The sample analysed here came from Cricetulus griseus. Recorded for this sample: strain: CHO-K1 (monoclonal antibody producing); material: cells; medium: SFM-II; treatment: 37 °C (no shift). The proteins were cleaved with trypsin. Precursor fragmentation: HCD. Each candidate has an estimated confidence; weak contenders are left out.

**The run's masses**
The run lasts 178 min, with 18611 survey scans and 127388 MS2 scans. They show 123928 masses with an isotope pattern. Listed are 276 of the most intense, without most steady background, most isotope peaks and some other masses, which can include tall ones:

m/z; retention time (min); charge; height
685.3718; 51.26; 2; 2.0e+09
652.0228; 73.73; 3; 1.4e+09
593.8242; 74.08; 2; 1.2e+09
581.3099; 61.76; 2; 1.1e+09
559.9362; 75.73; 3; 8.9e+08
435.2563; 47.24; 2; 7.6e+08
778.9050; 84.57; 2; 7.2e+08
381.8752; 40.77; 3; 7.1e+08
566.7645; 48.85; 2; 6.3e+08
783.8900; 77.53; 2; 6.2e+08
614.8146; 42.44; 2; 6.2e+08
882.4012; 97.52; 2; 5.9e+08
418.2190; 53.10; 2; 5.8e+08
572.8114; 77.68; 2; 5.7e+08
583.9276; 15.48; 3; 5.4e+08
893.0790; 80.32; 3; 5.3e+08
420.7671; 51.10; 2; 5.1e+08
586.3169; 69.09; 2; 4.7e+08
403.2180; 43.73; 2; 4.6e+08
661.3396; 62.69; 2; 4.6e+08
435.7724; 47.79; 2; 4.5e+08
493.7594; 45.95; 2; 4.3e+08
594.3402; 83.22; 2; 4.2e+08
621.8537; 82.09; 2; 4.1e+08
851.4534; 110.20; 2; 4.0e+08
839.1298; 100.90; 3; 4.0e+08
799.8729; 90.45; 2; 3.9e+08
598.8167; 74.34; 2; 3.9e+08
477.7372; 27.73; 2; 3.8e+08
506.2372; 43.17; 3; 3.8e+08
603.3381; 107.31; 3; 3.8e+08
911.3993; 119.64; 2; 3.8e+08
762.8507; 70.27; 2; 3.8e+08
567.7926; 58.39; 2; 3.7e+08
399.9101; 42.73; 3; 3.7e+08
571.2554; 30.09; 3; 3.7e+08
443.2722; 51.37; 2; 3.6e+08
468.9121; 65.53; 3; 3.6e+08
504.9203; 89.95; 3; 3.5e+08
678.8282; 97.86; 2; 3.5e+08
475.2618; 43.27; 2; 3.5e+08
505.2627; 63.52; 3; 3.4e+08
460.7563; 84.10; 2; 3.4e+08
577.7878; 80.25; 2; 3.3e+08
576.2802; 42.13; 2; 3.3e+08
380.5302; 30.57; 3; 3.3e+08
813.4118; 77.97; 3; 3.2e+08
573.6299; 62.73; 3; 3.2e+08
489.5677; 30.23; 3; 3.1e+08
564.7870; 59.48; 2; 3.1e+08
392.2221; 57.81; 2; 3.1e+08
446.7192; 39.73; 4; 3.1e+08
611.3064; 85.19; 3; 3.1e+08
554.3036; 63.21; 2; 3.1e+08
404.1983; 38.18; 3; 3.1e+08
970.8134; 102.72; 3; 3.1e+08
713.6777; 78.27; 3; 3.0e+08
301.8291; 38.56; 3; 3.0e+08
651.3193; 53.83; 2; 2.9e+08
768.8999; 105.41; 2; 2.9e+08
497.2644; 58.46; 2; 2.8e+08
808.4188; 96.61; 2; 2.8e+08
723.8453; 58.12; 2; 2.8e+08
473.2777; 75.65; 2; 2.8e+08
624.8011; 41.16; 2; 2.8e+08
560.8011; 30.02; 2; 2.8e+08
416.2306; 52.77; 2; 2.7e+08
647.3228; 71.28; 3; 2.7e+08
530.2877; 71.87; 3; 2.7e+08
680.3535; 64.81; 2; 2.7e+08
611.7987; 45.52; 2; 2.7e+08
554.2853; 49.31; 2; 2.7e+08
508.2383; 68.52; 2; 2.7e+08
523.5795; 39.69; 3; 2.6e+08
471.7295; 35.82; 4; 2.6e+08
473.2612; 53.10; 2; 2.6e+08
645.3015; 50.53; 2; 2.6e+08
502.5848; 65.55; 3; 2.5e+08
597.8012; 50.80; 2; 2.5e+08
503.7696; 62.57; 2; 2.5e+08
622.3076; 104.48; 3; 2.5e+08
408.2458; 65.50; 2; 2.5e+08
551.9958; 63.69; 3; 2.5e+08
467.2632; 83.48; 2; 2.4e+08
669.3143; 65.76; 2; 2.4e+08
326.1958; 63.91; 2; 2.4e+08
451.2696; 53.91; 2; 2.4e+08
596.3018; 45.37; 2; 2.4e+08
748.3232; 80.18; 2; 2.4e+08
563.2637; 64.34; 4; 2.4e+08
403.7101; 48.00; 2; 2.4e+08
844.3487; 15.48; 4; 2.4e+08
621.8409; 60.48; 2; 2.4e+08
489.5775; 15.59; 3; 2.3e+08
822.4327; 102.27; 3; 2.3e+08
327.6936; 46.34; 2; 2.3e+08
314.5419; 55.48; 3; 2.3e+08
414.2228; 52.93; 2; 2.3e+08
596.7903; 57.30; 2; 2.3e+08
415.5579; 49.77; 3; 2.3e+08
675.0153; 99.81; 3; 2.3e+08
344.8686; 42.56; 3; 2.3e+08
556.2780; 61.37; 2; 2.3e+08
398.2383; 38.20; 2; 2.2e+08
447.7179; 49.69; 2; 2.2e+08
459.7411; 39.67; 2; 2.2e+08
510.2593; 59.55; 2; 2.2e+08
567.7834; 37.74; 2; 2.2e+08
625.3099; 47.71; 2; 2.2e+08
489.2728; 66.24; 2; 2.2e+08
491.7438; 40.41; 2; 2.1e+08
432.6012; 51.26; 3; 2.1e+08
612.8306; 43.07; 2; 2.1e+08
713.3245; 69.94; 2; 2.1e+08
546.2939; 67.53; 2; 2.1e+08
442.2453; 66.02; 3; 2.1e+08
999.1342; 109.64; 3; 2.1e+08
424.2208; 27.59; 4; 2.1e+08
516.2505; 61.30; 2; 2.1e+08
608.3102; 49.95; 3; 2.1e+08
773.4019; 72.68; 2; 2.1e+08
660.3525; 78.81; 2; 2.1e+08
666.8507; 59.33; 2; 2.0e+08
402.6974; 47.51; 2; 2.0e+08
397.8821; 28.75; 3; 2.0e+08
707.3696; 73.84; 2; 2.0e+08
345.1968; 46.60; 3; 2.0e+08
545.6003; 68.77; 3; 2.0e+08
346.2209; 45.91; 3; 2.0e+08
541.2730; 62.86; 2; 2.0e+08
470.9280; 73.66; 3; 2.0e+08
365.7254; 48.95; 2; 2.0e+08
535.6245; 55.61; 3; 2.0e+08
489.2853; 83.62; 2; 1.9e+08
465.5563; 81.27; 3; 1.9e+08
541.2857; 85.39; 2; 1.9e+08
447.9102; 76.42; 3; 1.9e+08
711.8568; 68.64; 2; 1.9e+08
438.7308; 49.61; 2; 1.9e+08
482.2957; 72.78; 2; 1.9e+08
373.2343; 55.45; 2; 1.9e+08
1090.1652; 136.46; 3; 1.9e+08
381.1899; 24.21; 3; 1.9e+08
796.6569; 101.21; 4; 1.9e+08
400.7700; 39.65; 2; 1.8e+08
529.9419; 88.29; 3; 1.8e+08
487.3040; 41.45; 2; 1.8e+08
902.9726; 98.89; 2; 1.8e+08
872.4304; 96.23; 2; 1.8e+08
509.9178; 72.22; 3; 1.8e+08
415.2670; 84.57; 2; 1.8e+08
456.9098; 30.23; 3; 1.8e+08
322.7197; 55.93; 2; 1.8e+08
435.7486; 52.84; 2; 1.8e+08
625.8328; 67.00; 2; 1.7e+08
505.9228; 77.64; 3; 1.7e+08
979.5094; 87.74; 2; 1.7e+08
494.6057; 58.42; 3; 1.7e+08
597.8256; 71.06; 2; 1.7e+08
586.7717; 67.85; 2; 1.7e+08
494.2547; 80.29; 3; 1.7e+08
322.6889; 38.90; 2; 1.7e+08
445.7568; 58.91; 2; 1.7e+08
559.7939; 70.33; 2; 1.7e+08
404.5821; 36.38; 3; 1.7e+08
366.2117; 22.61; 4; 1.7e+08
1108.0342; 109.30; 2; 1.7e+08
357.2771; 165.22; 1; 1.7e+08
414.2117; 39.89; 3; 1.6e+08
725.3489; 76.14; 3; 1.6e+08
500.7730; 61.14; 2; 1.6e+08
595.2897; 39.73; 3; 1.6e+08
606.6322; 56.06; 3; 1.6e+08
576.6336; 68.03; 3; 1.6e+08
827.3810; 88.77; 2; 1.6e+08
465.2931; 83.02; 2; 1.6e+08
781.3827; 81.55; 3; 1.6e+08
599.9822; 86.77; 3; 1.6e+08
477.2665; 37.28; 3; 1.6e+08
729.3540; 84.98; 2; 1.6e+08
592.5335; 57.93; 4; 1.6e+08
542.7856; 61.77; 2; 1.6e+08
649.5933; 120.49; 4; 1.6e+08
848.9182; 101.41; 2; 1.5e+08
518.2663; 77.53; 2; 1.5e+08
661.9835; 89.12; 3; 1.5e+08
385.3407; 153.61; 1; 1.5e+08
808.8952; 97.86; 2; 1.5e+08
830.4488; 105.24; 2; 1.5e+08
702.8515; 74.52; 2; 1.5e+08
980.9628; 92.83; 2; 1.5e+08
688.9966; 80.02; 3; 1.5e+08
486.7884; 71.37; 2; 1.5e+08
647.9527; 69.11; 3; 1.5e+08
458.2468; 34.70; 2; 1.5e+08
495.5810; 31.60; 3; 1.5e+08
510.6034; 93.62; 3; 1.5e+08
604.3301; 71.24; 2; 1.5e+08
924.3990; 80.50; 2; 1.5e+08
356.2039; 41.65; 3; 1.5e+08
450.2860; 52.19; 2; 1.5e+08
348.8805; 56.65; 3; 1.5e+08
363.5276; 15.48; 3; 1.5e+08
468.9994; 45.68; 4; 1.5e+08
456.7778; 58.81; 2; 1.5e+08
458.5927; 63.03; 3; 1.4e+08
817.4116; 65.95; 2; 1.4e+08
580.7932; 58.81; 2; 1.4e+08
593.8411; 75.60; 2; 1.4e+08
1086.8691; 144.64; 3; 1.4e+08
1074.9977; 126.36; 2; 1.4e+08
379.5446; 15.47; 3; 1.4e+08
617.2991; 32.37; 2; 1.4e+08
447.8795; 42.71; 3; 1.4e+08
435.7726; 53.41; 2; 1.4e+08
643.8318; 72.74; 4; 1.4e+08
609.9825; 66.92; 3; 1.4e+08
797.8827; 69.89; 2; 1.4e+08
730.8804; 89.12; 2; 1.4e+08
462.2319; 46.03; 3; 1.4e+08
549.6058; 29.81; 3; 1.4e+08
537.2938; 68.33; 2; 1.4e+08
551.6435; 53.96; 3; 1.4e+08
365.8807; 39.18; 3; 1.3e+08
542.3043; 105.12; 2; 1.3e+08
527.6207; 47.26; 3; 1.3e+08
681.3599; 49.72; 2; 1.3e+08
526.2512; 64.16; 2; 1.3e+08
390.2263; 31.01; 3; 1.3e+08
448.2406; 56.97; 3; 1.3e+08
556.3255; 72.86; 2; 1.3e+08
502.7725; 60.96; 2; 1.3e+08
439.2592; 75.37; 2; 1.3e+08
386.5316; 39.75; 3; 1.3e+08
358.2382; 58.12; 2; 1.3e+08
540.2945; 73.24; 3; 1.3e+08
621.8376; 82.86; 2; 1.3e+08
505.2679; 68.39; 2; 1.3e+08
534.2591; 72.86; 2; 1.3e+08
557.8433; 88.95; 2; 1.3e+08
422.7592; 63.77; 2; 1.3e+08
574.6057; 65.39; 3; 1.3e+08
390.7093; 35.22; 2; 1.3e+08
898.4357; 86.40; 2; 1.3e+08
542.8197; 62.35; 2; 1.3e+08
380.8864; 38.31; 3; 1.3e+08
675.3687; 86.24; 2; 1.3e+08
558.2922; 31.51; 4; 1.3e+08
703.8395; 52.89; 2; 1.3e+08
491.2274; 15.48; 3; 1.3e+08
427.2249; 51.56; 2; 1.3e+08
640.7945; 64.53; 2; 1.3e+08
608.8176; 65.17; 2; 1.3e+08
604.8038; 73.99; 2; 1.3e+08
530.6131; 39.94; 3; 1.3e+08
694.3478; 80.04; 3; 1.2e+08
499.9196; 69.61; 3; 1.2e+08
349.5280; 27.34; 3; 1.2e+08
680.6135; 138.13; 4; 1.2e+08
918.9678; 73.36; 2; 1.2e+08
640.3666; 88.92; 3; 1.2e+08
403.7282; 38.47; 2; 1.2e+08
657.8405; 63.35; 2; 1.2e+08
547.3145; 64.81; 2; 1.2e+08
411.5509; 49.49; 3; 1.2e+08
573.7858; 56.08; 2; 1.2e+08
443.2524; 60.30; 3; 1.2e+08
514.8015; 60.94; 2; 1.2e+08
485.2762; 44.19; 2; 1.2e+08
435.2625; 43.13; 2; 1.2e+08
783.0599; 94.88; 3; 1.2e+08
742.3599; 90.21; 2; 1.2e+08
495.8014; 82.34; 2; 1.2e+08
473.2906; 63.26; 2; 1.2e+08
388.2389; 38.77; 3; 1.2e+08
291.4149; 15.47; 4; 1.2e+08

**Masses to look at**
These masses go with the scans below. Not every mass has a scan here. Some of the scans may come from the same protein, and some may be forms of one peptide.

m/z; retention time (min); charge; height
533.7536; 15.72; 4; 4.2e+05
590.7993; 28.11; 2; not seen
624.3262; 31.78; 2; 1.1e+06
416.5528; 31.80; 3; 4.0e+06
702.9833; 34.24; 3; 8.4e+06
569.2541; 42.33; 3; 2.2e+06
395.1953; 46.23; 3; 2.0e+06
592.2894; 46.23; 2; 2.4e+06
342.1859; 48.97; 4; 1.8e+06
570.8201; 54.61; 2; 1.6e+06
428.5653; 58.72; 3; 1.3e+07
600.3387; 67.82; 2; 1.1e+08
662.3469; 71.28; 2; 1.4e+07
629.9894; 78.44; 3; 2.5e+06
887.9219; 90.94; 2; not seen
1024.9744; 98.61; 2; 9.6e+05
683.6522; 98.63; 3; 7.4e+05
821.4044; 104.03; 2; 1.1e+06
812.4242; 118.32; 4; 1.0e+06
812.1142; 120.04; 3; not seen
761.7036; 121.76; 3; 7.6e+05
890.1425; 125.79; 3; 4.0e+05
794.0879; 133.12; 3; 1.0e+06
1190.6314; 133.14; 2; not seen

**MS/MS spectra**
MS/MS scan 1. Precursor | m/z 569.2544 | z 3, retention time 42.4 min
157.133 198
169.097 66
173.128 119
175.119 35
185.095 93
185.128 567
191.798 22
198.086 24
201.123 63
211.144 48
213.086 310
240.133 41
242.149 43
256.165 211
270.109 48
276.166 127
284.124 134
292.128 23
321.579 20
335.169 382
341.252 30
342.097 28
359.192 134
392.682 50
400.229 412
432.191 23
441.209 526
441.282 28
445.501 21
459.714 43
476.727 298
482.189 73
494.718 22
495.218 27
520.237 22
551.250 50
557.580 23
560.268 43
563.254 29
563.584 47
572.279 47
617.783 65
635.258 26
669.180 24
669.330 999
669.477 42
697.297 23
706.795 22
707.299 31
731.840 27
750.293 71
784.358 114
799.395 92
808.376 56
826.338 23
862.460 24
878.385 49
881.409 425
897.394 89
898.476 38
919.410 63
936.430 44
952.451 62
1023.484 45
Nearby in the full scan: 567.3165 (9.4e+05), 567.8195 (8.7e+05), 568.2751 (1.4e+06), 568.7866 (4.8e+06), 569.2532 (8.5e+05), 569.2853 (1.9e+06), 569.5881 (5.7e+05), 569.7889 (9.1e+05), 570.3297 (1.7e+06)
Matched peaks:
175.119 y1
276.166 y2
342.097 b3-NH3
494.718 y8-H2O(2+)
495.218 y8-NH3(2+)
520.237 y4
560.268 y9(2+)
563.254 precursor-H2O(3+)
563.584 precursor-NH3(3+)
617.783 y10(2+)
635.258 y5
706.795 b12-H2O(2+)
707.299 b12-H2O(2+) iso1
731.840 y12(2+)
750.293 y6
878.385 y7
Assignment: QDDLDLQKDDEDTR 0.90
From: Telomeric repeat-binding factor 2-interacting protein 1 (Terf2ip, A0A8C2M2K2)
Probably co-isolated: LAAPDPGDPQR, 2+, precursor 568.79. Ions: b2 185.128, b3 256.165, y3 400.229, y5 572.279, y6 669.330, y7 784.358, y8 881.409, y9 952.451, y10 1023.484

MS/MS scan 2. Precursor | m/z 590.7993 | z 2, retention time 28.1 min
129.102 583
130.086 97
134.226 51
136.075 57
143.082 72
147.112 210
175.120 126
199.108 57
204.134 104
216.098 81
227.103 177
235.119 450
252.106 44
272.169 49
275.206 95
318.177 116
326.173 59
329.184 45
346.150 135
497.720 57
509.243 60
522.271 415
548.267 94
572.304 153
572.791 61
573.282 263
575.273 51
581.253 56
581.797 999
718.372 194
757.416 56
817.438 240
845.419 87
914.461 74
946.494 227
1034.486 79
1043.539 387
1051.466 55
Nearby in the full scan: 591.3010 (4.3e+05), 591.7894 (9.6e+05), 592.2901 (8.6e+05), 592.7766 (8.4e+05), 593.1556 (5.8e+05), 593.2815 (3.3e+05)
Matched peaks:
129.102 y1-H2O
130.086 y1-NH3
147.112 y1
199.108 internal-PE-CO
204.134 y2
227.103 internal-PE
235.119 b2
318.177 y3
326.173 internal-PEV
346.150 b3-H2O
522.271 y10(2+)
548.267 y5
581.797 precursor-H2O(2+)
718.372 y7
817.438 y8
845.419 b8-H2O
946.494 y9
1034.486 b10
1043.539 y10
Assignment: HPEVGLTENGK 0.99
From: GMP synthase [glutamine-hydrolyzing] (Gmps, A0A9J7F5B8)

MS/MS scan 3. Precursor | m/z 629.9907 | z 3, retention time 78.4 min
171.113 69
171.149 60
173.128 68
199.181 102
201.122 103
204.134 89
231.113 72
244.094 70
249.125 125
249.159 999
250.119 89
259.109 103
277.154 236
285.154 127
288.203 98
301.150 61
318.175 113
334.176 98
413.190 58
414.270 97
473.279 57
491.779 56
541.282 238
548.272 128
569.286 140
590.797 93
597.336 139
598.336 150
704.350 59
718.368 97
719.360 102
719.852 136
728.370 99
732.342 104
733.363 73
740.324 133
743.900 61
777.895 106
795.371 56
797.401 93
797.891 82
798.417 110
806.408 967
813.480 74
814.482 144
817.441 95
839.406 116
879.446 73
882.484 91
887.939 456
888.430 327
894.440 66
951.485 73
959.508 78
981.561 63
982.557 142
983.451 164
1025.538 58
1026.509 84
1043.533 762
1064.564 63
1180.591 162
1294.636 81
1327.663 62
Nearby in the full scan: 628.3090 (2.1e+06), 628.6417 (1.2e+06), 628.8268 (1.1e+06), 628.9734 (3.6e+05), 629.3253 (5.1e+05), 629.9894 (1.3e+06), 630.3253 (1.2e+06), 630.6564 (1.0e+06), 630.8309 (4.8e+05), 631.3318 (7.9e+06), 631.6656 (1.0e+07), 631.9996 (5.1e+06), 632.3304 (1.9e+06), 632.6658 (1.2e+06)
Compared with scan 2, the neutral mass is about 707.37 Da heavier. Shared peaks include scan 2's y2, y3, y5, y7, y8 and y10.
Matched peaks:
171.113 internal-GL
204.134 y2
244.094 internal-EN
249.159 a2
277.154 b2
285.154 internal-GVQ
301.150 y3-NH3
318.175 y3
334.176 b3
413.190 internal-QFH
548.272 y5
590.797 y11(2+)
718.368 y7
719.360 y13-H2O(2+)
719.852 y13-NH3(2+)
728.370 y13(2+)
777.895 y14(2+)
797.401 y15-H2O(2+)
797.891 y15-NH3(2+)
806.408 y15(2+)
817.441 y8
887.939 y16(2+)
1025.538 y10-H2O
1026.509 y10-NH3
1043.533 y10
1180.591 y11
1327.663 y12
Assignment: LYGVQFHPEVGLTENGK 0.99
From: GMP synthase [glutamine-hydrolyzing] (Gmps, A0A9J7F5B8)

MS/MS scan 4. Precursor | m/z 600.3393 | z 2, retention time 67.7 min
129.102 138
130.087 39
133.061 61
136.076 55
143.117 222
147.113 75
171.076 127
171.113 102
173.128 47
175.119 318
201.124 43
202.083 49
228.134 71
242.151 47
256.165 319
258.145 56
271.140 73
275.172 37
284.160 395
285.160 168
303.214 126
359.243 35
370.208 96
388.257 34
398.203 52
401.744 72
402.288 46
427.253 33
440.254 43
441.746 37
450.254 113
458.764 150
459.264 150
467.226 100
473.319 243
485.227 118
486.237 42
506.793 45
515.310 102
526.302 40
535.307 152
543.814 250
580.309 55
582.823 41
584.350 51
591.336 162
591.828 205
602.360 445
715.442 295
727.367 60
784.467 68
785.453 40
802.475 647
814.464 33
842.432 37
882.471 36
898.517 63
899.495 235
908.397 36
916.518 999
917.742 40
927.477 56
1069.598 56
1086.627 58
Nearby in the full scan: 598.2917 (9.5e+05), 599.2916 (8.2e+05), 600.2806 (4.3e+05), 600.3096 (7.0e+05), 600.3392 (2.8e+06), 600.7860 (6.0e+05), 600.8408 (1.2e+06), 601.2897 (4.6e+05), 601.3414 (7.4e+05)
Matched peaks:
143.117 internal-GL-CO
171.076 b2
171.113 internal-GL
173.128 internal-SL-CO
175.119 y1
201.124 internal-SL
202.083 internal-NS
228.134 internal-LN
256.165 a3
284.160 b3
303.214 y2
370.208 a4
398.203 b4
401.744 y7(2+)
450.254 y8-NH3(2+)
458.764 y8(2+)
459.264 y8(2+) iso1
467.226 b5-H2O
473.319 y4
506.793 y9-NH3(2+)
515.310 y9(2+)
535.307 y10-NH3(2+)
543.814 y10(2+)
580.309 b6-H2O
584.350 y5-H2O
591.336 precursor-H2O(2+)
591.828 precursor-NH3(2+)
602.360 y5
715.442 y6
727.367 b7
784.467 y7-H2O
785.453 y7-NH3
802.475 y7
898.517 y8-H2O
899.495 y8-NH3
916.518 y8
1069.598 y10-NH3
1086.627 y10
Assignment: (ac)-AGLNSLEAVKR 0.99
From: Tropomyosin 4 (Tpm4, A0A8C2QIX5)

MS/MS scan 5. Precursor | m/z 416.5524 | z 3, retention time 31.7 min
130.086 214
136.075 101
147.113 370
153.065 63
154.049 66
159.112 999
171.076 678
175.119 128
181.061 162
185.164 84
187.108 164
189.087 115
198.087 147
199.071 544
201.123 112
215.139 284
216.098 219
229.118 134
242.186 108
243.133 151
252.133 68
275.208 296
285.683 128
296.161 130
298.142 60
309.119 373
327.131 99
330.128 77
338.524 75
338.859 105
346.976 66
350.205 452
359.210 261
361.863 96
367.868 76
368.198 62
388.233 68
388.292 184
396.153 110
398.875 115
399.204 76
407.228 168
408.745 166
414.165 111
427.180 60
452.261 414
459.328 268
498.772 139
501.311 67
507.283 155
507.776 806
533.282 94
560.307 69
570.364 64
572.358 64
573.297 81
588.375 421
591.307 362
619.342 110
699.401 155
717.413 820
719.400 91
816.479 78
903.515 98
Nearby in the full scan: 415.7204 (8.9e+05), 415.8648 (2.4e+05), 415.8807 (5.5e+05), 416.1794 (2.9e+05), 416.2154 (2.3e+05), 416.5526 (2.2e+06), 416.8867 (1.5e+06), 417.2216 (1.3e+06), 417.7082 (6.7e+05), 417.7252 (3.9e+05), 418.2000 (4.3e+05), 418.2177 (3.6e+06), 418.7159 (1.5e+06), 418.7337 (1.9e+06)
Matched peaks:
130.086 y1-NH3
147.113 y1
159.112 internal-SV-CO
187.108 internal-SV
189.087 a2
198.087 internal-SQ-H2O
199.071 b2-H2O
201.123 internal-VE-CO
216.098 internal-SQ
229.118 internal-VE
242.186 internal-LK
275.208 y2
285.683 y5-H2O(2+)
327.131 b3-H2O
330.128 internal-EEA
350.205 y6-H2O(2+)
359.210 y6(2+)
388.292 y3
408.745 y7(2+)
414.165 b4-H2O
452.261 y8(2+)
459.328 y4
507.283 y9-H2O(2+)
507.776 y9-NH3(2+)
570.364 y5-H2O
588.375 y5
699.401 y6-H2O
717.413 y6
816.479 y7
903.515 y8
Assignment: ESQSVEEALKK 0.99
From: GMP synthase [glutamine-hydrolyzing] (Gmps, A0A9J7F5B8)

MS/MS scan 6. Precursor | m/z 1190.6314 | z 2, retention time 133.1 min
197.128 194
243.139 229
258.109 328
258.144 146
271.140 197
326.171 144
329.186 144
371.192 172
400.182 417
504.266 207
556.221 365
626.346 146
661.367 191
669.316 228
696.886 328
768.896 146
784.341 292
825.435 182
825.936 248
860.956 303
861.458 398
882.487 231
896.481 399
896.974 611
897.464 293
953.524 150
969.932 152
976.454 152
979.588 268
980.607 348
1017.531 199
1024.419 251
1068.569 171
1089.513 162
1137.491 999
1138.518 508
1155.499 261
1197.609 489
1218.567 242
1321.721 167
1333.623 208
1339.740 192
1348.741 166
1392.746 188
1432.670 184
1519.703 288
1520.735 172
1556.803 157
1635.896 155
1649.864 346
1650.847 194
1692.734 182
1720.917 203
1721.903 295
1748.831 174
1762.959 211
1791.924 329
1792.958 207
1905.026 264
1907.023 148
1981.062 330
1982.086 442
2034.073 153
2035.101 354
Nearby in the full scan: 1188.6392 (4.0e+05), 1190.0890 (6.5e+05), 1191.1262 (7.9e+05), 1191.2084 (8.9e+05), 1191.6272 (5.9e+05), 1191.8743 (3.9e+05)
Matched peaks:
258.109 internal-GAE
271.140 b4
329.186 y3-H2O
371.192 internal-IEQ
400.182 b5
661.367 y12-H2O(2+)
669.316 b8
768.896 b15(2+)
825.435 b16(2+)
825.936 b16(2+) iso1
860.956 b17(2+)
861.458 b17(2+) iso1
896.481 b18(2+)
1017.531 b20(2+)
1197.609 b12
1339.740 y12
1649.864 b16
1720.917 b17
1791.924 b18
1905.026 b19
1981.062 y18
2034.073 b20
Assignment: AAGAEPATC(cam)VLRPELLAAIEQLS 0.99
From: UBX domain-containing protein 6 (Ubxn6, G3HCG0)

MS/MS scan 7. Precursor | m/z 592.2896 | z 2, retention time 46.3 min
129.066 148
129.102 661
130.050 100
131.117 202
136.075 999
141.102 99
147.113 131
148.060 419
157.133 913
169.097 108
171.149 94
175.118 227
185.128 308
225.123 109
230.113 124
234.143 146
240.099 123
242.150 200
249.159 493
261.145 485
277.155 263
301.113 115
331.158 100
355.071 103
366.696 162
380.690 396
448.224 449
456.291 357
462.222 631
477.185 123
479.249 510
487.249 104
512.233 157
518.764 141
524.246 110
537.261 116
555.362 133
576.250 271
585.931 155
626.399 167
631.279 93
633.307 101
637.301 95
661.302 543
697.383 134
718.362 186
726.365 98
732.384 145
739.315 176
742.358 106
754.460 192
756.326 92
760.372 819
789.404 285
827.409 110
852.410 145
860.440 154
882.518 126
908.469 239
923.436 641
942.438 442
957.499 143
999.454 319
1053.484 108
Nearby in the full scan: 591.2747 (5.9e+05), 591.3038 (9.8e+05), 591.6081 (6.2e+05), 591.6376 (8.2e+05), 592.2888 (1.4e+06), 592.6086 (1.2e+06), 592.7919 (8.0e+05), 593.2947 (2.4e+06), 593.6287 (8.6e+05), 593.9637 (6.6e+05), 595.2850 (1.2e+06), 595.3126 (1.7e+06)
Matched peaks:
129.102 y1-H2O
136.075 immonium Y
147.113 y1
225.123 b2-NH3
234.143 y2
242.150 b2
331.158 y3-H2O
512.233 y4
726.365 y6
827.409 y7
942.438 y8
1053.484 y9-NH3
Assignment: LQDTTLYDSK 0.90
From: Protection of telomeres protein 1 (H671_1g2323, A0A061IJS4)

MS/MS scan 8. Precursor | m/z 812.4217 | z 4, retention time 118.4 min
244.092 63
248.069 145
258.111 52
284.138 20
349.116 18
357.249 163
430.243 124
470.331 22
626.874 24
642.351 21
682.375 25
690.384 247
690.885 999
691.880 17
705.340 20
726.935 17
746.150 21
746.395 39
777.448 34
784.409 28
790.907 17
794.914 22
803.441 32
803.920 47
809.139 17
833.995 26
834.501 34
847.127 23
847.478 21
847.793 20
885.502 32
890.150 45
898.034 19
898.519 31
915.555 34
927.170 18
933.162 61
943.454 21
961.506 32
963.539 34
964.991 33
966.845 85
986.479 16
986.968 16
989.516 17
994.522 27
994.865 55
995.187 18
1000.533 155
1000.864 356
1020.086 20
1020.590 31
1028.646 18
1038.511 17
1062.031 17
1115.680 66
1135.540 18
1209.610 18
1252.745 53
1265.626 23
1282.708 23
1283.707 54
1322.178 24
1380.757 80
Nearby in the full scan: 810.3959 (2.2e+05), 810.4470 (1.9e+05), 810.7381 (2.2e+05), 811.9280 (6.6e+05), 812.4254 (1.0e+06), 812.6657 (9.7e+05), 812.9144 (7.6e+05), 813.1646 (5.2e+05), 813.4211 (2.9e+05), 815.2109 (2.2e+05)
Matched peaks:
248.069 b2
349.116 b3
357.249 y3
470.331 y4
626.874 y11(2+)
726.935 y13(2+)
777.448 y14(2+)
833.995 y15(2+)
834.501 y15(2+) iso1
847.127 y22(3+)
890.150 y23(3+)
898.034 y16(2+)
915.555 y8
933.162 y24(3+)
963.539 y17(2+)
966.845 y25(3+)
1000.533 y26(3+)
1000.864 y26(3+) iso1
1020.086 y18(2+)
1020.590 y18(2+) iso1
1028.646 y9
1115.680 y10
1252.745 y11
Assignment: SC(cam)TTEEDQEKLMQITSLHSLNAFLLPIK 0.90
From: GMP synthase [glutamine-hydrolyzing] (Gmps, A0A9J7F5B8)

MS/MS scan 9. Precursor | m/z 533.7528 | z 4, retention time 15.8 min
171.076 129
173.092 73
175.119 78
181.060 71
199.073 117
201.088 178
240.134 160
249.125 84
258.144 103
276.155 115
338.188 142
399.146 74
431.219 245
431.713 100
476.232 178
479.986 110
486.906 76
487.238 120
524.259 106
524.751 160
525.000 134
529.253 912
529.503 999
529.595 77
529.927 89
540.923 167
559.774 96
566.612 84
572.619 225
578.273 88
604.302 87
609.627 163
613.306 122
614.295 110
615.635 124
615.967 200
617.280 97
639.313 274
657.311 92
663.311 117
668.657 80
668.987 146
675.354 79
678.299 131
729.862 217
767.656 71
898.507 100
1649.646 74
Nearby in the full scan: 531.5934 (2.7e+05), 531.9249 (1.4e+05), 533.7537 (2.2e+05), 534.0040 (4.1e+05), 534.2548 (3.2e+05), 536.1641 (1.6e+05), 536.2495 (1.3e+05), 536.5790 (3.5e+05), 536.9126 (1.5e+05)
Matched peaks:
173.092 internal-AE-CO
199.073 b2-H2O
201.088 internal-AE
258.144 y2-H2O
276.155 y2
338.188 y6(2+)
399.146 b4-H2O
431.219 y8(2+)
476.232 y4
486.906 y14(3+)
487.238 y14(3+) iso1
524.259 y10(2+)
529.253 precursor-H2O(4+)
529.503 precursor-NH3(4+)
529.595 y15(3+)
529.927 y15(3+) iso1
559.774 y11(2+)
572.619 y16(3+)
615.635 y17(3+)
615.967 y17(3+) iso1
617.280 y12(2+)
639.313 y18(3+)
675.354 y6
729.862 y14(2+)
Assignment: ESAEEKPKDAADGEAKAEEK 0.99
From: Brain abundant, membrane attached signal protein 1 (LOC113833947, A0A8C2LTY0)

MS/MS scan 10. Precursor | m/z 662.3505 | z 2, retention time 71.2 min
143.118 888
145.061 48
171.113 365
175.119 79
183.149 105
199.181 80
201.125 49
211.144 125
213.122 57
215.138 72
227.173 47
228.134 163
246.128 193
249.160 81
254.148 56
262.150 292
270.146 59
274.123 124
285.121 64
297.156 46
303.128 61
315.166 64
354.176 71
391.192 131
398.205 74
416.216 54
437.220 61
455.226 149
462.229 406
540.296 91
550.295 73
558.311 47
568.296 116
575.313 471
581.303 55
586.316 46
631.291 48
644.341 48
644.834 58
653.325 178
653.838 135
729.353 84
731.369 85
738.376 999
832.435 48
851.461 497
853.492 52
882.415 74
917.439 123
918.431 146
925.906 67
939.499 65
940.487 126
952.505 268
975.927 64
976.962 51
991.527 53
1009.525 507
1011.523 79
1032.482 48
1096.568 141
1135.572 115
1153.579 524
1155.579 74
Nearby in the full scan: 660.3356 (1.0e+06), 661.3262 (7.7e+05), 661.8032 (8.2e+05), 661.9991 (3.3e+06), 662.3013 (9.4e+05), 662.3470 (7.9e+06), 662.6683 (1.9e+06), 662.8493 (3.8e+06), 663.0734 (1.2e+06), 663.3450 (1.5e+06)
Matched peaks:
143.118 a2
145.061 internal-GS
171.113 b2
175.119 y1
215.138 internal-TL
228.134 b3
262.150 y2
297.156 b4-H2O
303.128 internal-GSGT
315.166 b4
354.176 b5-H2O
391.192 y3
455.226 b6-H2O
462.229 y4
568.296 y11-H2O(2+)
575.313 y5
586.316 b7
653.838 precursor-NH3(2+)
731.369 b8-H2O
738.376 y6
851.461 y7
952.505 y8
991.527 y9-H2O
1009.525 y9
1096.568 y10
1135.572 y11-H2O
1153.579 y11
Assignment: GLGSGTLYIAESR 0.99
From: Methylosome subunit pICln (Clns1a, G3I5E0)

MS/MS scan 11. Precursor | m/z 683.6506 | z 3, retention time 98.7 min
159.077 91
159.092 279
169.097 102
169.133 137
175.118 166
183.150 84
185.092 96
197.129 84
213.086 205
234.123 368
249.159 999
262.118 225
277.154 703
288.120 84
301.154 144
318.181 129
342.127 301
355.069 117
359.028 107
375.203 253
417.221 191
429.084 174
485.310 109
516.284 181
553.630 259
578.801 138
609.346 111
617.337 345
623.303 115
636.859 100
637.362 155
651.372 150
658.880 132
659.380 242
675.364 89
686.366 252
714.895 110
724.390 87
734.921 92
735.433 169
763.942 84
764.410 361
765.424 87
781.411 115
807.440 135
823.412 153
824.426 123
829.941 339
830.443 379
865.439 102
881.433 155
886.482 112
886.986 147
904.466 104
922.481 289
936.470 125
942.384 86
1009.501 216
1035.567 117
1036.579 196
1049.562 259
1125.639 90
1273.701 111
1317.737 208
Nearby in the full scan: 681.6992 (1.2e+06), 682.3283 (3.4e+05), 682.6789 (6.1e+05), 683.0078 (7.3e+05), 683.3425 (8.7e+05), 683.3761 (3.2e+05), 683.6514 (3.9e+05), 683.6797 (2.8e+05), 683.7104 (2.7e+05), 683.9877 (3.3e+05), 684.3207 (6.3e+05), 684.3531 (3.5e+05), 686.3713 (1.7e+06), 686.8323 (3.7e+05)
Matched peaks:
175.118 y1
234.123 a2
262.118 b2
375.203 b3
417.221 y3
516.284 y4
617.337 y5
764.410 y6
823.412 b7
865.439 y7
904.466 y8-H2O
922.481 y8
1009.501 y9
Assignment: NFLYDVAGC(cam)SGTFTVQNR 0.99
From: GMP synthase [glutamine-hydrolyzing] (Gmps, A0A9J7F5B8)

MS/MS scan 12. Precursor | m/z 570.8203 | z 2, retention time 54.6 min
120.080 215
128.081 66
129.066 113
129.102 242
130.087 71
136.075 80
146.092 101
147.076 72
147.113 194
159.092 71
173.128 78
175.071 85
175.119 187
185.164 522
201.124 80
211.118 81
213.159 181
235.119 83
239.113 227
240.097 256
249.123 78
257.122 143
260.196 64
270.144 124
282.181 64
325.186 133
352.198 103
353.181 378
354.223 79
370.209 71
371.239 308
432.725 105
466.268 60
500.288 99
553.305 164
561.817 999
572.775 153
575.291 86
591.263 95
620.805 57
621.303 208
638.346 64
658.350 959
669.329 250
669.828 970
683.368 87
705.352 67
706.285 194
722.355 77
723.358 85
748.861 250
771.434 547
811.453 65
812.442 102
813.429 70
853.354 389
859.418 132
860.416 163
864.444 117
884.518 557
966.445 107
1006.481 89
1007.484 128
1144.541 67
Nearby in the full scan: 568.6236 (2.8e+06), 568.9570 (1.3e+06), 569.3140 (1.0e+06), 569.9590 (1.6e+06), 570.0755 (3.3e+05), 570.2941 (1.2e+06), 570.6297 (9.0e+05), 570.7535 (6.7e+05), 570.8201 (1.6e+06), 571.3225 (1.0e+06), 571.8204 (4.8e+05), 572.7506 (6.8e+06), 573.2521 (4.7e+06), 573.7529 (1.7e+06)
Matched peaks:
173.128 internal-LS-CO
175.119 y1
201.124 internal-LS
239.113 b2-H2O
240.097 b2-NH3
257.122 b2
352.198 b3-H2O
353.181 b3-NH3
370.209 b3
371.239 y3
466.268 b4-NH3
561.817 precursor-H2O(2+)
658.350 y6
771.434 y7
884.518 y8
Assignment: QQLLSAEPVR 0.99
From: UBX domain-containing protein 6 (Ubxn6, G3HCG0)
Probably co-isolated: VLSAPPHFHFGQTNR, 3+, precursor 569.96. Ions: b2 213.159, y5 575.291, y6 722.355, y7 859.418, y8 1006.481

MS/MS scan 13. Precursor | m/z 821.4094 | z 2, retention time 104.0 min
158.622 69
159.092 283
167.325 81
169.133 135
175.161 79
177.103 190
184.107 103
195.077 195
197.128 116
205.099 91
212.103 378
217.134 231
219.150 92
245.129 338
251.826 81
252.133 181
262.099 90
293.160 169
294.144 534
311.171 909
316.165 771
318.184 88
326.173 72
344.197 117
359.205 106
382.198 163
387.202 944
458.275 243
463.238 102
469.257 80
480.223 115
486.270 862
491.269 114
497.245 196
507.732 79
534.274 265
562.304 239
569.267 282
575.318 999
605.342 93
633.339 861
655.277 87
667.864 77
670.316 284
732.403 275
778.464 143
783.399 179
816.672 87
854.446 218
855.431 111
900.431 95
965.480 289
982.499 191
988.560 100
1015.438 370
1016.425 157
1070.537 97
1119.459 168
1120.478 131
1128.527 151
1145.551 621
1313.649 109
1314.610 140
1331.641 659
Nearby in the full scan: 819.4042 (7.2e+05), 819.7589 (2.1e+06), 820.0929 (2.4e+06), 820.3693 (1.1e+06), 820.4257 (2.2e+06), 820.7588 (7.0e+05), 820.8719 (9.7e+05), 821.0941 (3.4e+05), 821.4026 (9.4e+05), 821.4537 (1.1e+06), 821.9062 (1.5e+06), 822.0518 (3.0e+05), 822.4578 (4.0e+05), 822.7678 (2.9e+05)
Matched peaks:
159.092 immonium W
184.107 a2
195.077 b2-NH3
212.103 b2
262.099 y2
293.160 b3-H2O
294.144 b3-NH3
311.171 b3
469.257 a4
480.223 b4-NH3
497.245 b4
569.267 y5
670.316 y6
783.399 y7
854.446 y8
965.480 y9-NH3
982.499 y9
1128.527 y10-NH3
1145.551 y10
1313.649 y11-H2O
1314.610 y11-NH3
1331.641 y11
Assignment: NPVWYQALTHGLNE 0.90
From: Importin-7 (Ipo7, G3I7Z8)

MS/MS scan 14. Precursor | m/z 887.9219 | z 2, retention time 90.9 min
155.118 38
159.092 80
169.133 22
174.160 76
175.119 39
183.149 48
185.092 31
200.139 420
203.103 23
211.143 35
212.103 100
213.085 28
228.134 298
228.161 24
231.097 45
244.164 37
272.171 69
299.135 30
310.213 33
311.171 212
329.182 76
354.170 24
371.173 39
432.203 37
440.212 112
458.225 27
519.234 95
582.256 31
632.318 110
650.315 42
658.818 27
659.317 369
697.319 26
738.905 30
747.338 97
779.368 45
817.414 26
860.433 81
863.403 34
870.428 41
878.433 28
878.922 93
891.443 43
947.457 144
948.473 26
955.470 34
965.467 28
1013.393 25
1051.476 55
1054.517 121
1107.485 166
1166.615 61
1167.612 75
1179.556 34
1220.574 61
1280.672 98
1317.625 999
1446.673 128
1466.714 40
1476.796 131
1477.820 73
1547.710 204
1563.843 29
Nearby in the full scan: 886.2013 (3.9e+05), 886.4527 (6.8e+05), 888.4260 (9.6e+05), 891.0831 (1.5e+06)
Matched peaks:
175.119 y1
183.149 internal-PL-CO
200.139 a2
203.103 internal-TE-CO
211.143 internal-PL
213.085 internal-TE-H2O
228.134 b2
231.097 internal-TE
272.171 y2
311.171 b3-H2O
329.182 b3
371.173 internal-PLC(cam)
432.203 y3
440.212 b4-H2O
458.225 b4
519.234 y4
632.318 y5
650.315 y11-H2O(2+)
659.317 y11(2+)
747.338 y6
860.433 y7
878.922 precursor-H2O(2+)
947.457 y8
1107.485 y9
1220.574 y10
1317.625 y11
1446.673 y12
1547.710 y13
Assignment: NITEPLC(cam)SLDISC(cam)PR 0.99
From: Lethal(2) giant larvae protein homolog 1 (Llgl1, A0A8C2LPP6)

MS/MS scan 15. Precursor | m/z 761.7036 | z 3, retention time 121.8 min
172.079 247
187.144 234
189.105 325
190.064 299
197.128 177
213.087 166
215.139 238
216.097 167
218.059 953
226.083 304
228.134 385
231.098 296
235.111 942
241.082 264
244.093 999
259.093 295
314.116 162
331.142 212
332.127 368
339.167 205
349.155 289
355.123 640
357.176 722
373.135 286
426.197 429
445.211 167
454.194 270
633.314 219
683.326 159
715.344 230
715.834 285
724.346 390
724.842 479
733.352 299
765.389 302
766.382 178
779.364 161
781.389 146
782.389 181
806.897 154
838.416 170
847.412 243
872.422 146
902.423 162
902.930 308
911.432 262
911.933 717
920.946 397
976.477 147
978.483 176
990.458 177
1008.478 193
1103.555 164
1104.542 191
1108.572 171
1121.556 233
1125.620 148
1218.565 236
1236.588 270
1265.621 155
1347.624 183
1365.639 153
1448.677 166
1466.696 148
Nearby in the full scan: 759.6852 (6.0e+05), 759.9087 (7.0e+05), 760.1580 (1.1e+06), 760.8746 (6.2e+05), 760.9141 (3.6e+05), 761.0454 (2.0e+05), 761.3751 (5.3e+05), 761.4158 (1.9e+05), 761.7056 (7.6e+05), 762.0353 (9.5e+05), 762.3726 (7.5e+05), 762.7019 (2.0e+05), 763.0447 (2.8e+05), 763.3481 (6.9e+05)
Matched peaks:
187.144 internal-TL-CO
190.064 internal-NC-CO
197.128 internal-TL-H2O
215.139 internal-TL
216.097 internal-EN-CO
218.059 internal-NC
226.083 internal-EN-H2O
228.134 internal-LN
231.098 a2
235.111 y2
241.082 b2-H2O
244.093 internal-EN
259.093 b2
331.142 y3-H2O
332.127 y3-NH3
349.155 y3
355.123 b3-H2O
357.176 internal-LDQ
373.135 b3
445.211 y4-NH3
454.194 b4-H2O
724.346 b13-H2O(2+)
724.842 b13-NH3(2+)
733.352 b13(2+)
779.364 b7
781.389 b14-NH3(2+)
902.423 y8-NH3
902.930 b16-NH3(2+)
911.432 b16(2+)
990.458 b9-H2O
1008.478 b9
1103.555 b10-H2O
1104.542 b10-NH3
1121.556 b10
1218.565 b11-H2O
1236.588 b11
1347.624 b12-NH3
1448.677 b13-NH3
Assignment: EENVGLHQTLDQTLNELNCI 0.99
From: Tropomyosin 4 (Tpm4, A0A8C2QIX5)

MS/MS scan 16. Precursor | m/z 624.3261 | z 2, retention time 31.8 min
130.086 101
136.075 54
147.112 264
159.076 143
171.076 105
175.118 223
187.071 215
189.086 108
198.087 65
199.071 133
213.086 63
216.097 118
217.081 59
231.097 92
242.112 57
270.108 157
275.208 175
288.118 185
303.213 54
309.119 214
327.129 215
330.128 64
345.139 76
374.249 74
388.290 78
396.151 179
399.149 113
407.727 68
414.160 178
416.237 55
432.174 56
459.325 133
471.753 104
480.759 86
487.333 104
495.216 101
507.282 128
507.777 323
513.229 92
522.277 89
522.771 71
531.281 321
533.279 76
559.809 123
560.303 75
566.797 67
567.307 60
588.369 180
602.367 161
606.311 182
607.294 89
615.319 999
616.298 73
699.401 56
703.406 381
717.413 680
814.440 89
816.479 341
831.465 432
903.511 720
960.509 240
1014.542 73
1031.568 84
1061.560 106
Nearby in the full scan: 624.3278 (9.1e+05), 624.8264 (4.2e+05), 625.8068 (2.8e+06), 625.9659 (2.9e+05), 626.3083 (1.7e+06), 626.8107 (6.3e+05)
The same neutral mass as scan 5, in a different charge state and at about the same time. Shared peaks include scan 5's y1, y2, y3, y4, y5, y6, y7 and y8.
Matched peaks:
130.086 y1-NH3
147.112 y1
189.086 a2
198.087 internal-SQ-H2O
199.071 b2-H2O
216.097 internal-SQ
217.081 b2
275.208 y2
327.129 b3-H2O
330.128 internal-EEA
345.139 b3
388.290 y3
414.160 b4-H2O
432.174 b4
459.325 y4
507.282 y9-H2O(2+)
507.777 y9-NH3(2+)
513.229 b5-H2O
559.809 y10(2+)
588.369 y5
615.319 precursor-H2O(2+)
699.401 y6-H2O
717.413 y6
816.479 y7
903.511 y8
1014.542 y9-NH3
1031.568 y9
Assignment: ESQSVEEALKK 0.99
From: GMP synthase [glutamine-hydrolyzing] (Gmps, A0A9J7F5B8)

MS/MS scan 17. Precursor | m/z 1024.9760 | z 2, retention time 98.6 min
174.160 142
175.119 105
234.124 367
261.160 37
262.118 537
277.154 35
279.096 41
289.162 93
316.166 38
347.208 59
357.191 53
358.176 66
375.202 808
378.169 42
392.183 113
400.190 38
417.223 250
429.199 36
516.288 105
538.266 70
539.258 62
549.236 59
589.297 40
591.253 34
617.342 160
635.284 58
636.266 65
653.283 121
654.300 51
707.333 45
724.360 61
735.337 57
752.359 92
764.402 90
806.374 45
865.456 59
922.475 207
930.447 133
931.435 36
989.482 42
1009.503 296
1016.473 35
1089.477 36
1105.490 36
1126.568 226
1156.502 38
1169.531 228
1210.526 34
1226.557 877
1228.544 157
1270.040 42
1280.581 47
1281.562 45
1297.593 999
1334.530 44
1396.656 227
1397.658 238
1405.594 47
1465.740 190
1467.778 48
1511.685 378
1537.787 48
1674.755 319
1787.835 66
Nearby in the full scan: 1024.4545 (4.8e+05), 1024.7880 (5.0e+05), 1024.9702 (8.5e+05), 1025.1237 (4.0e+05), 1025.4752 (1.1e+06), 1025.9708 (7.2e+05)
Same neutral mass as scan 11, in a different charge state and at about the same time. Shared peaks include scan 11's y1, y3, y4, y5, y6, y7, y8 and y9.
Matched peaks:
175.119 y1
234.124 a2
261.160 internal-FL
262.118 b2
277.154 internal-LY
279.096 internal-YD
289.162 y2
347.208 a3
357.191 b3-H2O
358.176 b3-NH3
375.202 b3
378.169 internal-YDV
392.183 internal-LYD
400.190 y3-NH3
417.223 y3
516.288 y4
538.266 b4
617.342 y5
635.284 b5-H2O
636.266 b5-NH3
653.283 b5
735.337 b6-NH3
752.359 b6
764.402 y6
806.374 b7-NH3
865.456 y7
922.475 y8
1009.503 y9
1016.473 precursor-NH3(2+)
1169.531 y10
1226.557 y11
1280.581 y12-NH3
1297.593 y12
1396.656 y13
1397.658 y13 iso1
1511.685 y14
1674.755 y15
1787.835 y16
Assignment: NFLYDVAGC(cam)SGTFTVQNR 0.99
From: GMP synthase [glutamine-hydrolyzing] (Gmps, A0A9J7F5B8)

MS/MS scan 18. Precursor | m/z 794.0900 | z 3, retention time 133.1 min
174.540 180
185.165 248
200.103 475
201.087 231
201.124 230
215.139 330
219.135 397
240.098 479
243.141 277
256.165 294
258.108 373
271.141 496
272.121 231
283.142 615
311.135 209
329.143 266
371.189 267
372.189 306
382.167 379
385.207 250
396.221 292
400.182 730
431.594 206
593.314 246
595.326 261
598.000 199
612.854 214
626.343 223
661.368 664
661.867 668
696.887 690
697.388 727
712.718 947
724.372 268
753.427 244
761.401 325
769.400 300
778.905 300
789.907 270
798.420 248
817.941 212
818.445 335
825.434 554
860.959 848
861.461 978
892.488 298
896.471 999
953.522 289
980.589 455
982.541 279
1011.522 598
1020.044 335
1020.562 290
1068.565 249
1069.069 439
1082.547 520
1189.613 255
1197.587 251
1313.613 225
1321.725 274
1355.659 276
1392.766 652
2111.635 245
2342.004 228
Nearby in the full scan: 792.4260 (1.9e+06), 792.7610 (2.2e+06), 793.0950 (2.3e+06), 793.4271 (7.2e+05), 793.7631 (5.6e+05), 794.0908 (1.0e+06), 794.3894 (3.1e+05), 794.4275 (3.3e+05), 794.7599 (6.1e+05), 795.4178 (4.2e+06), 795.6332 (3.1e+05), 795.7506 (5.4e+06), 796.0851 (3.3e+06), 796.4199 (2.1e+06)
Same neutral mass as scan 6, in a different charge state and at about the same time. Shared peaks include that scan's b4, b5, b12, b16(2+), b17(2+) and b18(2+).
Matched peaks:
200.103 b3
201.124 y2-H2O
219.135 y2
240.098 internal-GAE-H2O
256.165 internal-LAA
258.108 internal-GAE
271.141 b4
329.143 internal-AGAE
372.189 a5
382.167 b5-H2O
385.207 internal-AAIE
400.182 b5
661.368 y12-H2O(2+)
661.867 y12-NH3(2+)
825.434 b16(2+)
860.959 b17(2+)
861.461 b17(2+) iso1
896.471 b18(2+)
982.541 y18-NH3(2+)
1197.587 b12
1321.725 y12-H2O
Assignment: AAGAEPATC(cam)VLRPELLAAIEQLS 0.90
From: UBX domain-containing protein 6 (Ubxn6, G3HCG0)

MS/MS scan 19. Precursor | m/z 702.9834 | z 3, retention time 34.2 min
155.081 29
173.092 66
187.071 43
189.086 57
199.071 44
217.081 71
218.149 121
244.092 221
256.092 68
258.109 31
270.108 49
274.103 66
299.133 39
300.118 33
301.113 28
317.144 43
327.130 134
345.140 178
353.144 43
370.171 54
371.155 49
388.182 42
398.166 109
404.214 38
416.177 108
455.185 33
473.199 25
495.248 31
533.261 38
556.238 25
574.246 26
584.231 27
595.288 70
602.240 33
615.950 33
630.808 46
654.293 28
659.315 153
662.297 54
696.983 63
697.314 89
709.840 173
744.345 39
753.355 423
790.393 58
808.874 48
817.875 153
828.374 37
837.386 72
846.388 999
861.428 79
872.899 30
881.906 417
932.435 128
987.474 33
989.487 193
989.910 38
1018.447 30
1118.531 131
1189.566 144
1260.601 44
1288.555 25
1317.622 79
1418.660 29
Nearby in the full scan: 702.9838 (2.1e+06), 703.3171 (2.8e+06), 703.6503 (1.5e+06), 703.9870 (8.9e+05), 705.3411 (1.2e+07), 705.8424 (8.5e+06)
Matched peaks:
155.081 internal-TA-H2O
173.092 internal-TA
187.071 internal-GE
189.086 internal-ST
199.071 internal-DT-H2O
217.081 internal-DT
218.149 y2
244.092 b3
256.092 internal-GDT-H2O
258.109 internal-AGE
274.103 internal-GDT
317.144 a4
327.130 b4-H2O
345.140 b4
388.182 a5
398.166 b5-H2O
404.214 y4
416.177 b5
455.185 b6-H2O
473.199 b6
495.248 y10(2+)
533.261 y5
574.246 a7
584.231 b7-H2O
595.288 y12(2+)
602.240 b7
630.808 y13(2+)
659.315 y14(2+)
662.297 y6
696.983 precursor-H2O(3+)
697.314 precursor-NH3(3+)
709.840 y15(2+)
744.345 y16-H2O(2+)
753.355 y16(2+)
790.393 y7
808.874 y17-H2O(2+)
817.875 y17(2+)
837.386 y18-H2O(2+)
846.388 y18(2+)
861.428 y8
872.899 y19-H2O(2+)
881.906 y19(2+)
932.435 y20(2+)
989.487 y10
1018.447 y22(2+)
1118.531 y11
1189.566 y12
1260.601 y13
1317.622 y14
1418.660 y15
Assignment: AGDTAGESTGAAEGAAKEEGEAK 0.99
From: Brain abundant, membrane attached signal protein 1 (LOC113833947, A0A8C2LTY0)

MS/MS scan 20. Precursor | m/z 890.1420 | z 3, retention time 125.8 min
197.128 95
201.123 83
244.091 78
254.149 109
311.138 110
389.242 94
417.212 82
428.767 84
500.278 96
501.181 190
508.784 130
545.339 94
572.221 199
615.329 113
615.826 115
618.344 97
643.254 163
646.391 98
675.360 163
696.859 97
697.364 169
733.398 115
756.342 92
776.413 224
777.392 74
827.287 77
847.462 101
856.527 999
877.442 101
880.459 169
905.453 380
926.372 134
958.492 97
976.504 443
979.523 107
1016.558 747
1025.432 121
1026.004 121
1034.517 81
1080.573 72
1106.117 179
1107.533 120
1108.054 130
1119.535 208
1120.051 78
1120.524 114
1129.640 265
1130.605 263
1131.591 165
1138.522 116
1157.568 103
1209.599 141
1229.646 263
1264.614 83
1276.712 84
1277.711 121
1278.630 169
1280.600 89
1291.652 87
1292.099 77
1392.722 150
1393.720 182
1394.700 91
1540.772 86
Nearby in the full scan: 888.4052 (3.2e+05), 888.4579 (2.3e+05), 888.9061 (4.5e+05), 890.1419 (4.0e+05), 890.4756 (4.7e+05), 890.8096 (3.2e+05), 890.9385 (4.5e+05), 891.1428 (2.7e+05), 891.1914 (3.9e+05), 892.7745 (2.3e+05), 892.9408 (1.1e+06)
Matched peaks:
197.128 internal-VP
201.123 internal-IS
254.149 internal-VPG
311.138 internal-YF
417.212 internal-PGVY
428.767 y8(2+)
508.784 y9(2+)
545.339 y5
615.329 b12(2+)
615.826 b12(2+) iso1
646.391 y6
696.859 b13(2+)
856.527 y8
877.442 b8
958.492 b9-H2O
976.504 b9
1016.558 y9
1129.640 y10
1130.605 b11
1131.591 b21-H2O(2+)
1229.646 b12
1276.712 y11
1277.711 y11 iso1
1392.722 b13
1393.720 b13 iso1
Assignment: EEISPHLAVPGVYFIC(cam)PLTGVTLR 0.90
From: UBX domain-containing protein 6 (Ubxn6, G3HCG0)
Probably co-isolated: SASYKPVFVTEITDDLHFYVQDVETGTQLEK, 4+, precursor 890.69. Ions: y3 389.242, y5 618.344, y7 776.413, b8 880.459, y8 905.453, b9 979.523, b10 1080.573

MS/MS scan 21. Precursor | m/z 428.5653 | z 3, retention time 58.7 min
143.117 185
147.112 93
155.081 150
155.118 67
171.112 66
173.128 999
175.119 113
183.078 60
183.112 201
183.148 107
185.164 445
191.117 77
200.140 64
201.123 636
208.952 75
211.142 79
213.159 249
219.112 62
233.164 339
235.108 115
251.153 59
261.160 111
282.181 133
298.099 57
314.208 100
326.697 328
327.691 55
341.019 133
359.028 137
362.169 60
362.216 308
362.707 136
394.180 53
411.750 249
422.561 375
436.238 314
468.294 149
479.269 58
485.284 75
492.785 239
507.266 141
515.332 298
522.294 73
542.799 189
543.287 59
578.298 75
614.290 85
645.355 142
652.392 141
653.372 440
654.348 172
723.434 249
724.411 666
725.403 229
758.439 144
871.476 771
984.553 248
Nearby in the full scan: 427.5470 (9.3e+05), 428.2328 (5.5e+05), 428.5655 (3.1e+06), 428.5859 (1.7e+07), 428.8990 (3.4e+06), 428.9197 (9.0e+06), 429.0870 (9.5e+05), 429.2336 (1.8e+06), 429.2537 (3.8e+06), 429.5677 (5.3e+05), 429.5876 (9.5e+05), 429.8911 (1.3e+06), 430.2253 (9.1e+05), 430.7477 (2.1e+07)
Matched peaks:
175.119 y1
183.078 b2-NH3
298.099 b3-NH3
326.697 y5(2+)
362.169 internal-DFV
362.216 y6(2+)
411.750 y7(2+)
422.561 precursor-H2O(3+)
485.284 y8(2+)
515.332 y4
542.799 y9(2+)
614.290 b6-H2O
652.392 y5
Assignment: QADFVAHNILR 0.99
From: GMP synthase [glutamine-hydrolyzing] (Gmps, A0A9J7F5B8)

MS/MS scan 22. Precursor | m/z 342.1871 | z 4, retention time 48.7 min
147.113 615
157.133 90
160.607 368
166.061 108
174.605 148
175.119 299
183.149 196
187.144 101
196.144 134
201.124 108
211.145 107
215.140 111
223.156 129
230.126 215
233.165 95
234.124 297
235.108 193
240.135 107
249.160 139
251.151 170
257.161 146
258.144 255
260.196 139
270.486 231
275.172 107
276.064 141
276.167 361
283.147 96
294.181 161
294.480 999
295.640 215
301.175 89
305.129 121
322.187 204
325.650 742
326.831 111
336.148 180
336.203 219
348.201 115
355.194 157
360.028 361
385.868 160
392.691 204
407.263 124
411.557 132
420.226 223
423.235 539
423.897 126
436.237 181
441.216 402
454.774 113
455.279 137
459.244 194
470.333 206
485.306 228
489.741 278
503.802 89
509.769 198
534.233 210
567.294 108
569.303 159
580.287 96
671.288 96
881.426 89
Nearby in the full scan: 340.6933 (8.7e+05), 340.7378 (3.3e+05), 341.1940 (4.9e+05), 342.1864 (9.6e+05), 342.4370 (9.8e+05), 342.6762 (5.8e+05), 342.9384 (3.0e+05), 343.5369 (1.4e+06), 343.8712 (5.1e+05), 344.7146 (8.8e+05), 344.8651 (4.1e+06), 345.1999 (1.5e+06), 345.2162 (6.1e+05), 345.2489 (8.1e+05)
Matched peaks:
147.113 y1
174.605 b3(2+)
183.149 a2
211.145 b2
257.161 y2-H2O
258.144 y2-NH3
275.172 y2
294.480 b7(3+)
326.831 b8(3+)
348.201 b3
385.868 y9(3+)
436.237 y7(2+)
441.216 b7(2+)
485.306 y4
489.741 b8(2+)
509.769 y8(2+)
534.233 internal-FDRD
881.426 b7
Assignment: PLHFDRDPLQK 0.99
From: GMP synthase [glutamine-hydrolyzing] (Gmps, A0A9J7F5B8)

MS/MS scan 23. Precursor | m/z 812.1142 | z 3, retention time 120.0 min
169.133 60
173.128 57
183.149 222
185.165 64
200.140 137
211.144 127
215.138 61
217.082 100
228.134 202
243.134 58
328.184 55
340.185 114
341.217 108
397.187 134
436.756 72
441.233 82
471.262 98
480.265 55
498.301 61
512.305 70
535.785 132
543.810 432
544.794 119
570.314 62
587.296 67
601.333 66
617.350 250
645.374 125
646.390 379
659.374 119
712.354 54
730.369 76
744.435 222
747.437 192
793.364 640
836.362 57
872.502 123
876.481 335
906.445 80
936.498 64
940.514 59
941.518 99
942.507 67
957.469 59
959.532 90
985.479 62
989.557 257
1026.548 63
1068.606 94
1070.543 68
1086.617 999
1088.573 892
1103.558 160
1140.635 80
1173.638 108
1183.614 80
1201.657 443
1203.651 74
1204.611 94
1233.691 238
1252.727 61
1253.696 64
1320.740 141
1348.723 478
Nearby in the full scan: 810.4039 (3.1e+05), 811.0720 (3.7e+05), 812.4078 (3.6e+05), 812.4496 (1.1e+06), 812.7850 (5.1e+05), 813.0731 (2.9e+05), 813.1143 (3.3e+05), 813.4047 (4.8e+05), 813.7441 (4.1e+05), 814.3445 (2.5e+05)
Matched peaks:
183.149 internal-PL-CO
200.140 internal-VQ-CO
211.144 internal-PL
215.138 internal-EL-CO
217.082 internal-SE
228.134 internal-VQ
243.134 internal-EL
340.185 internal-PLE
436.756 b7(2+)
441.233 internal-PLET
471.262 b8-H2O(2+)
480.265 b8(2+)
498.301 b4
535.785 b9-H2O(2+)
543.810 y10(2+)
544.794 b9(2+)
601.333 b10(2+)
617.350 y11(2+)
645.374 b5
646.390 y6
744.435 b6
747.437 y7
872.502 b7
876.481 y8
941.518 b8-H2O
942.507 b8-NH3
959.532 b8
989.557 y9
1068.606 y10-H2O
1070.543 b9-H2O
1086.617 y10
1088.573 b9
1201.657 b10
1233.691 y11
1348.723 b11
Assignment: VRELFVQSEIFPLETPAFAIK 0.99
From: GMP synthase [glutamine-hydrolyzing] (Gmps, A0A9J7F5B8)
Probably co-isolated: VLDALFPC(cam)VQGGTTAIPGAFGC(cam)GK, 3+, precursor 812.74. Ions: b3 328.184, b5 512.305, b6 659.374, y8 793.364, y9 906.445

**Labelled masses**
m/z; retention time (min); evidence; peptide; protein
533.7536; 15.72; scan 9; ESAEEKPKDAADGEAKAEEK; Brain abundant, membrane attached signal protein 1 (A0A8C2LTY0)
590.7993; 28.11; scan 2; HPEVGLTENGK; Gmps
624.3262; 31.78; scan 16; ESQSVEEALKK; Gmps
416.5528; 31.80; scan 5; ESQSVEEALKK; Gmps
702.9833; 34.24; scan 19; AGDTAGESTGAAEGAAKEEGEAK; Brain abundant, membrane attached signal protein 1 (A0A8C2LTY0)
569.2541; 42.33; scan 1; QDDLDLQKDDEDTR; Terf2ip
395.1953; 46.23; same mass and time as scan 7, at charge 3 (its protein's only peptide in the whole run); LQDTTLYDSK; Protection of telomeres protein 1 (A0A061IJS4) (rests on one peptide)
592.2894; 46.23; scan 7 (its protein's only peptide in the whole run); LQDTTLYDSK; Protection of telomeres protein 1 (A0A061IJS4) (rests on one peptide)
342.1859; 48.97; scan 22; PLHFDRDPLQK; Gmps
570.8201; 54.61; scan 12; QQLLSAEPVR; Ubxn6
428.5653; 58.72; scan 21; QADFVAHNILR; Gmps
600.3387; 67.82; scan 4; (ac)-AGLNSLEAVKR; Tpm4
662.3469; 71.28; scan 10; GLGSGTLYIAESR; Clns1a
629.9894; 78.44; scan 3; LYGVQFHPEVGLTENGK; Gmps
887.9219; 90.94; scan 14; NITEPLC(cam)SLDISC(cam)PR; Llgl1
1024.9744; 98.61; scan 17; NFLYDVAGC(cam)SGTFTVQNR; Gmps
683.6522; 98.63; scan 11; NFLYDVAGC(cam)SGTFTVQNR; Gmps
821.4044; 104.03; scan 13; NPVWYQALTHGLNE; Ipo7
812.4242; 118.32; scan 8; SC(cam)TTEEDQEKLMQITSLHSLNAFLLPIK; Gmps
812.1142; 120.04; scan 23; VRELFVQSEIFPLETPAFAIK; Gmps
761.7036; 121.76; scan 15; EENVGLHQTLDQTLNELNCI; Tpm4
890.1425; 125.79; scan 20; EEISPHLAVPGVYFIC(cam)PLTGVTLR; Ubxn6
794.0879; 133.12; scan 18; AAGAEPATC(cam)VLRPELLAAIEQLS; Ubxn6
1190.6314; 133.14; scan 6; AAGAEPATC(cam)VLRPELLAAIEQLS; Ubxn6

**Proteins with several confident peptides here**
- Scans 2, 3, 5, 8, 11, 16, 17, 21, 22 and 23: 8 peptides of GMP synthase [glutamine-hydrolyzing] (Gmps, A0A9J7F5B8). These scans cover residues 85-105, 224-240, 245-262, 319-329, 528-555, 630-640 and 657-667 of its 733 residues.
- Scans 4 and 15: 2 peptides of Tropomyosin 4 (Tpm4, A0A8C2QIX5). These scans cover residues 2-12 and 229-248 of its 248 residues.
- Scans 6, 12, 18 and 20: 3 peptides of UBX domain-containing protein 6 (Ubxn6, G3HCG0). These scans cover residues 110-133, 258-267 and 420-442 of its 442 residues.
- Scans 9 and 19: 2 peptides of Brain abundant, membrane attached signal protein 1 (LOC113833947, A0A8C2LTY0). These scans cover residues 53-72 and 127-149 of its 232 residues.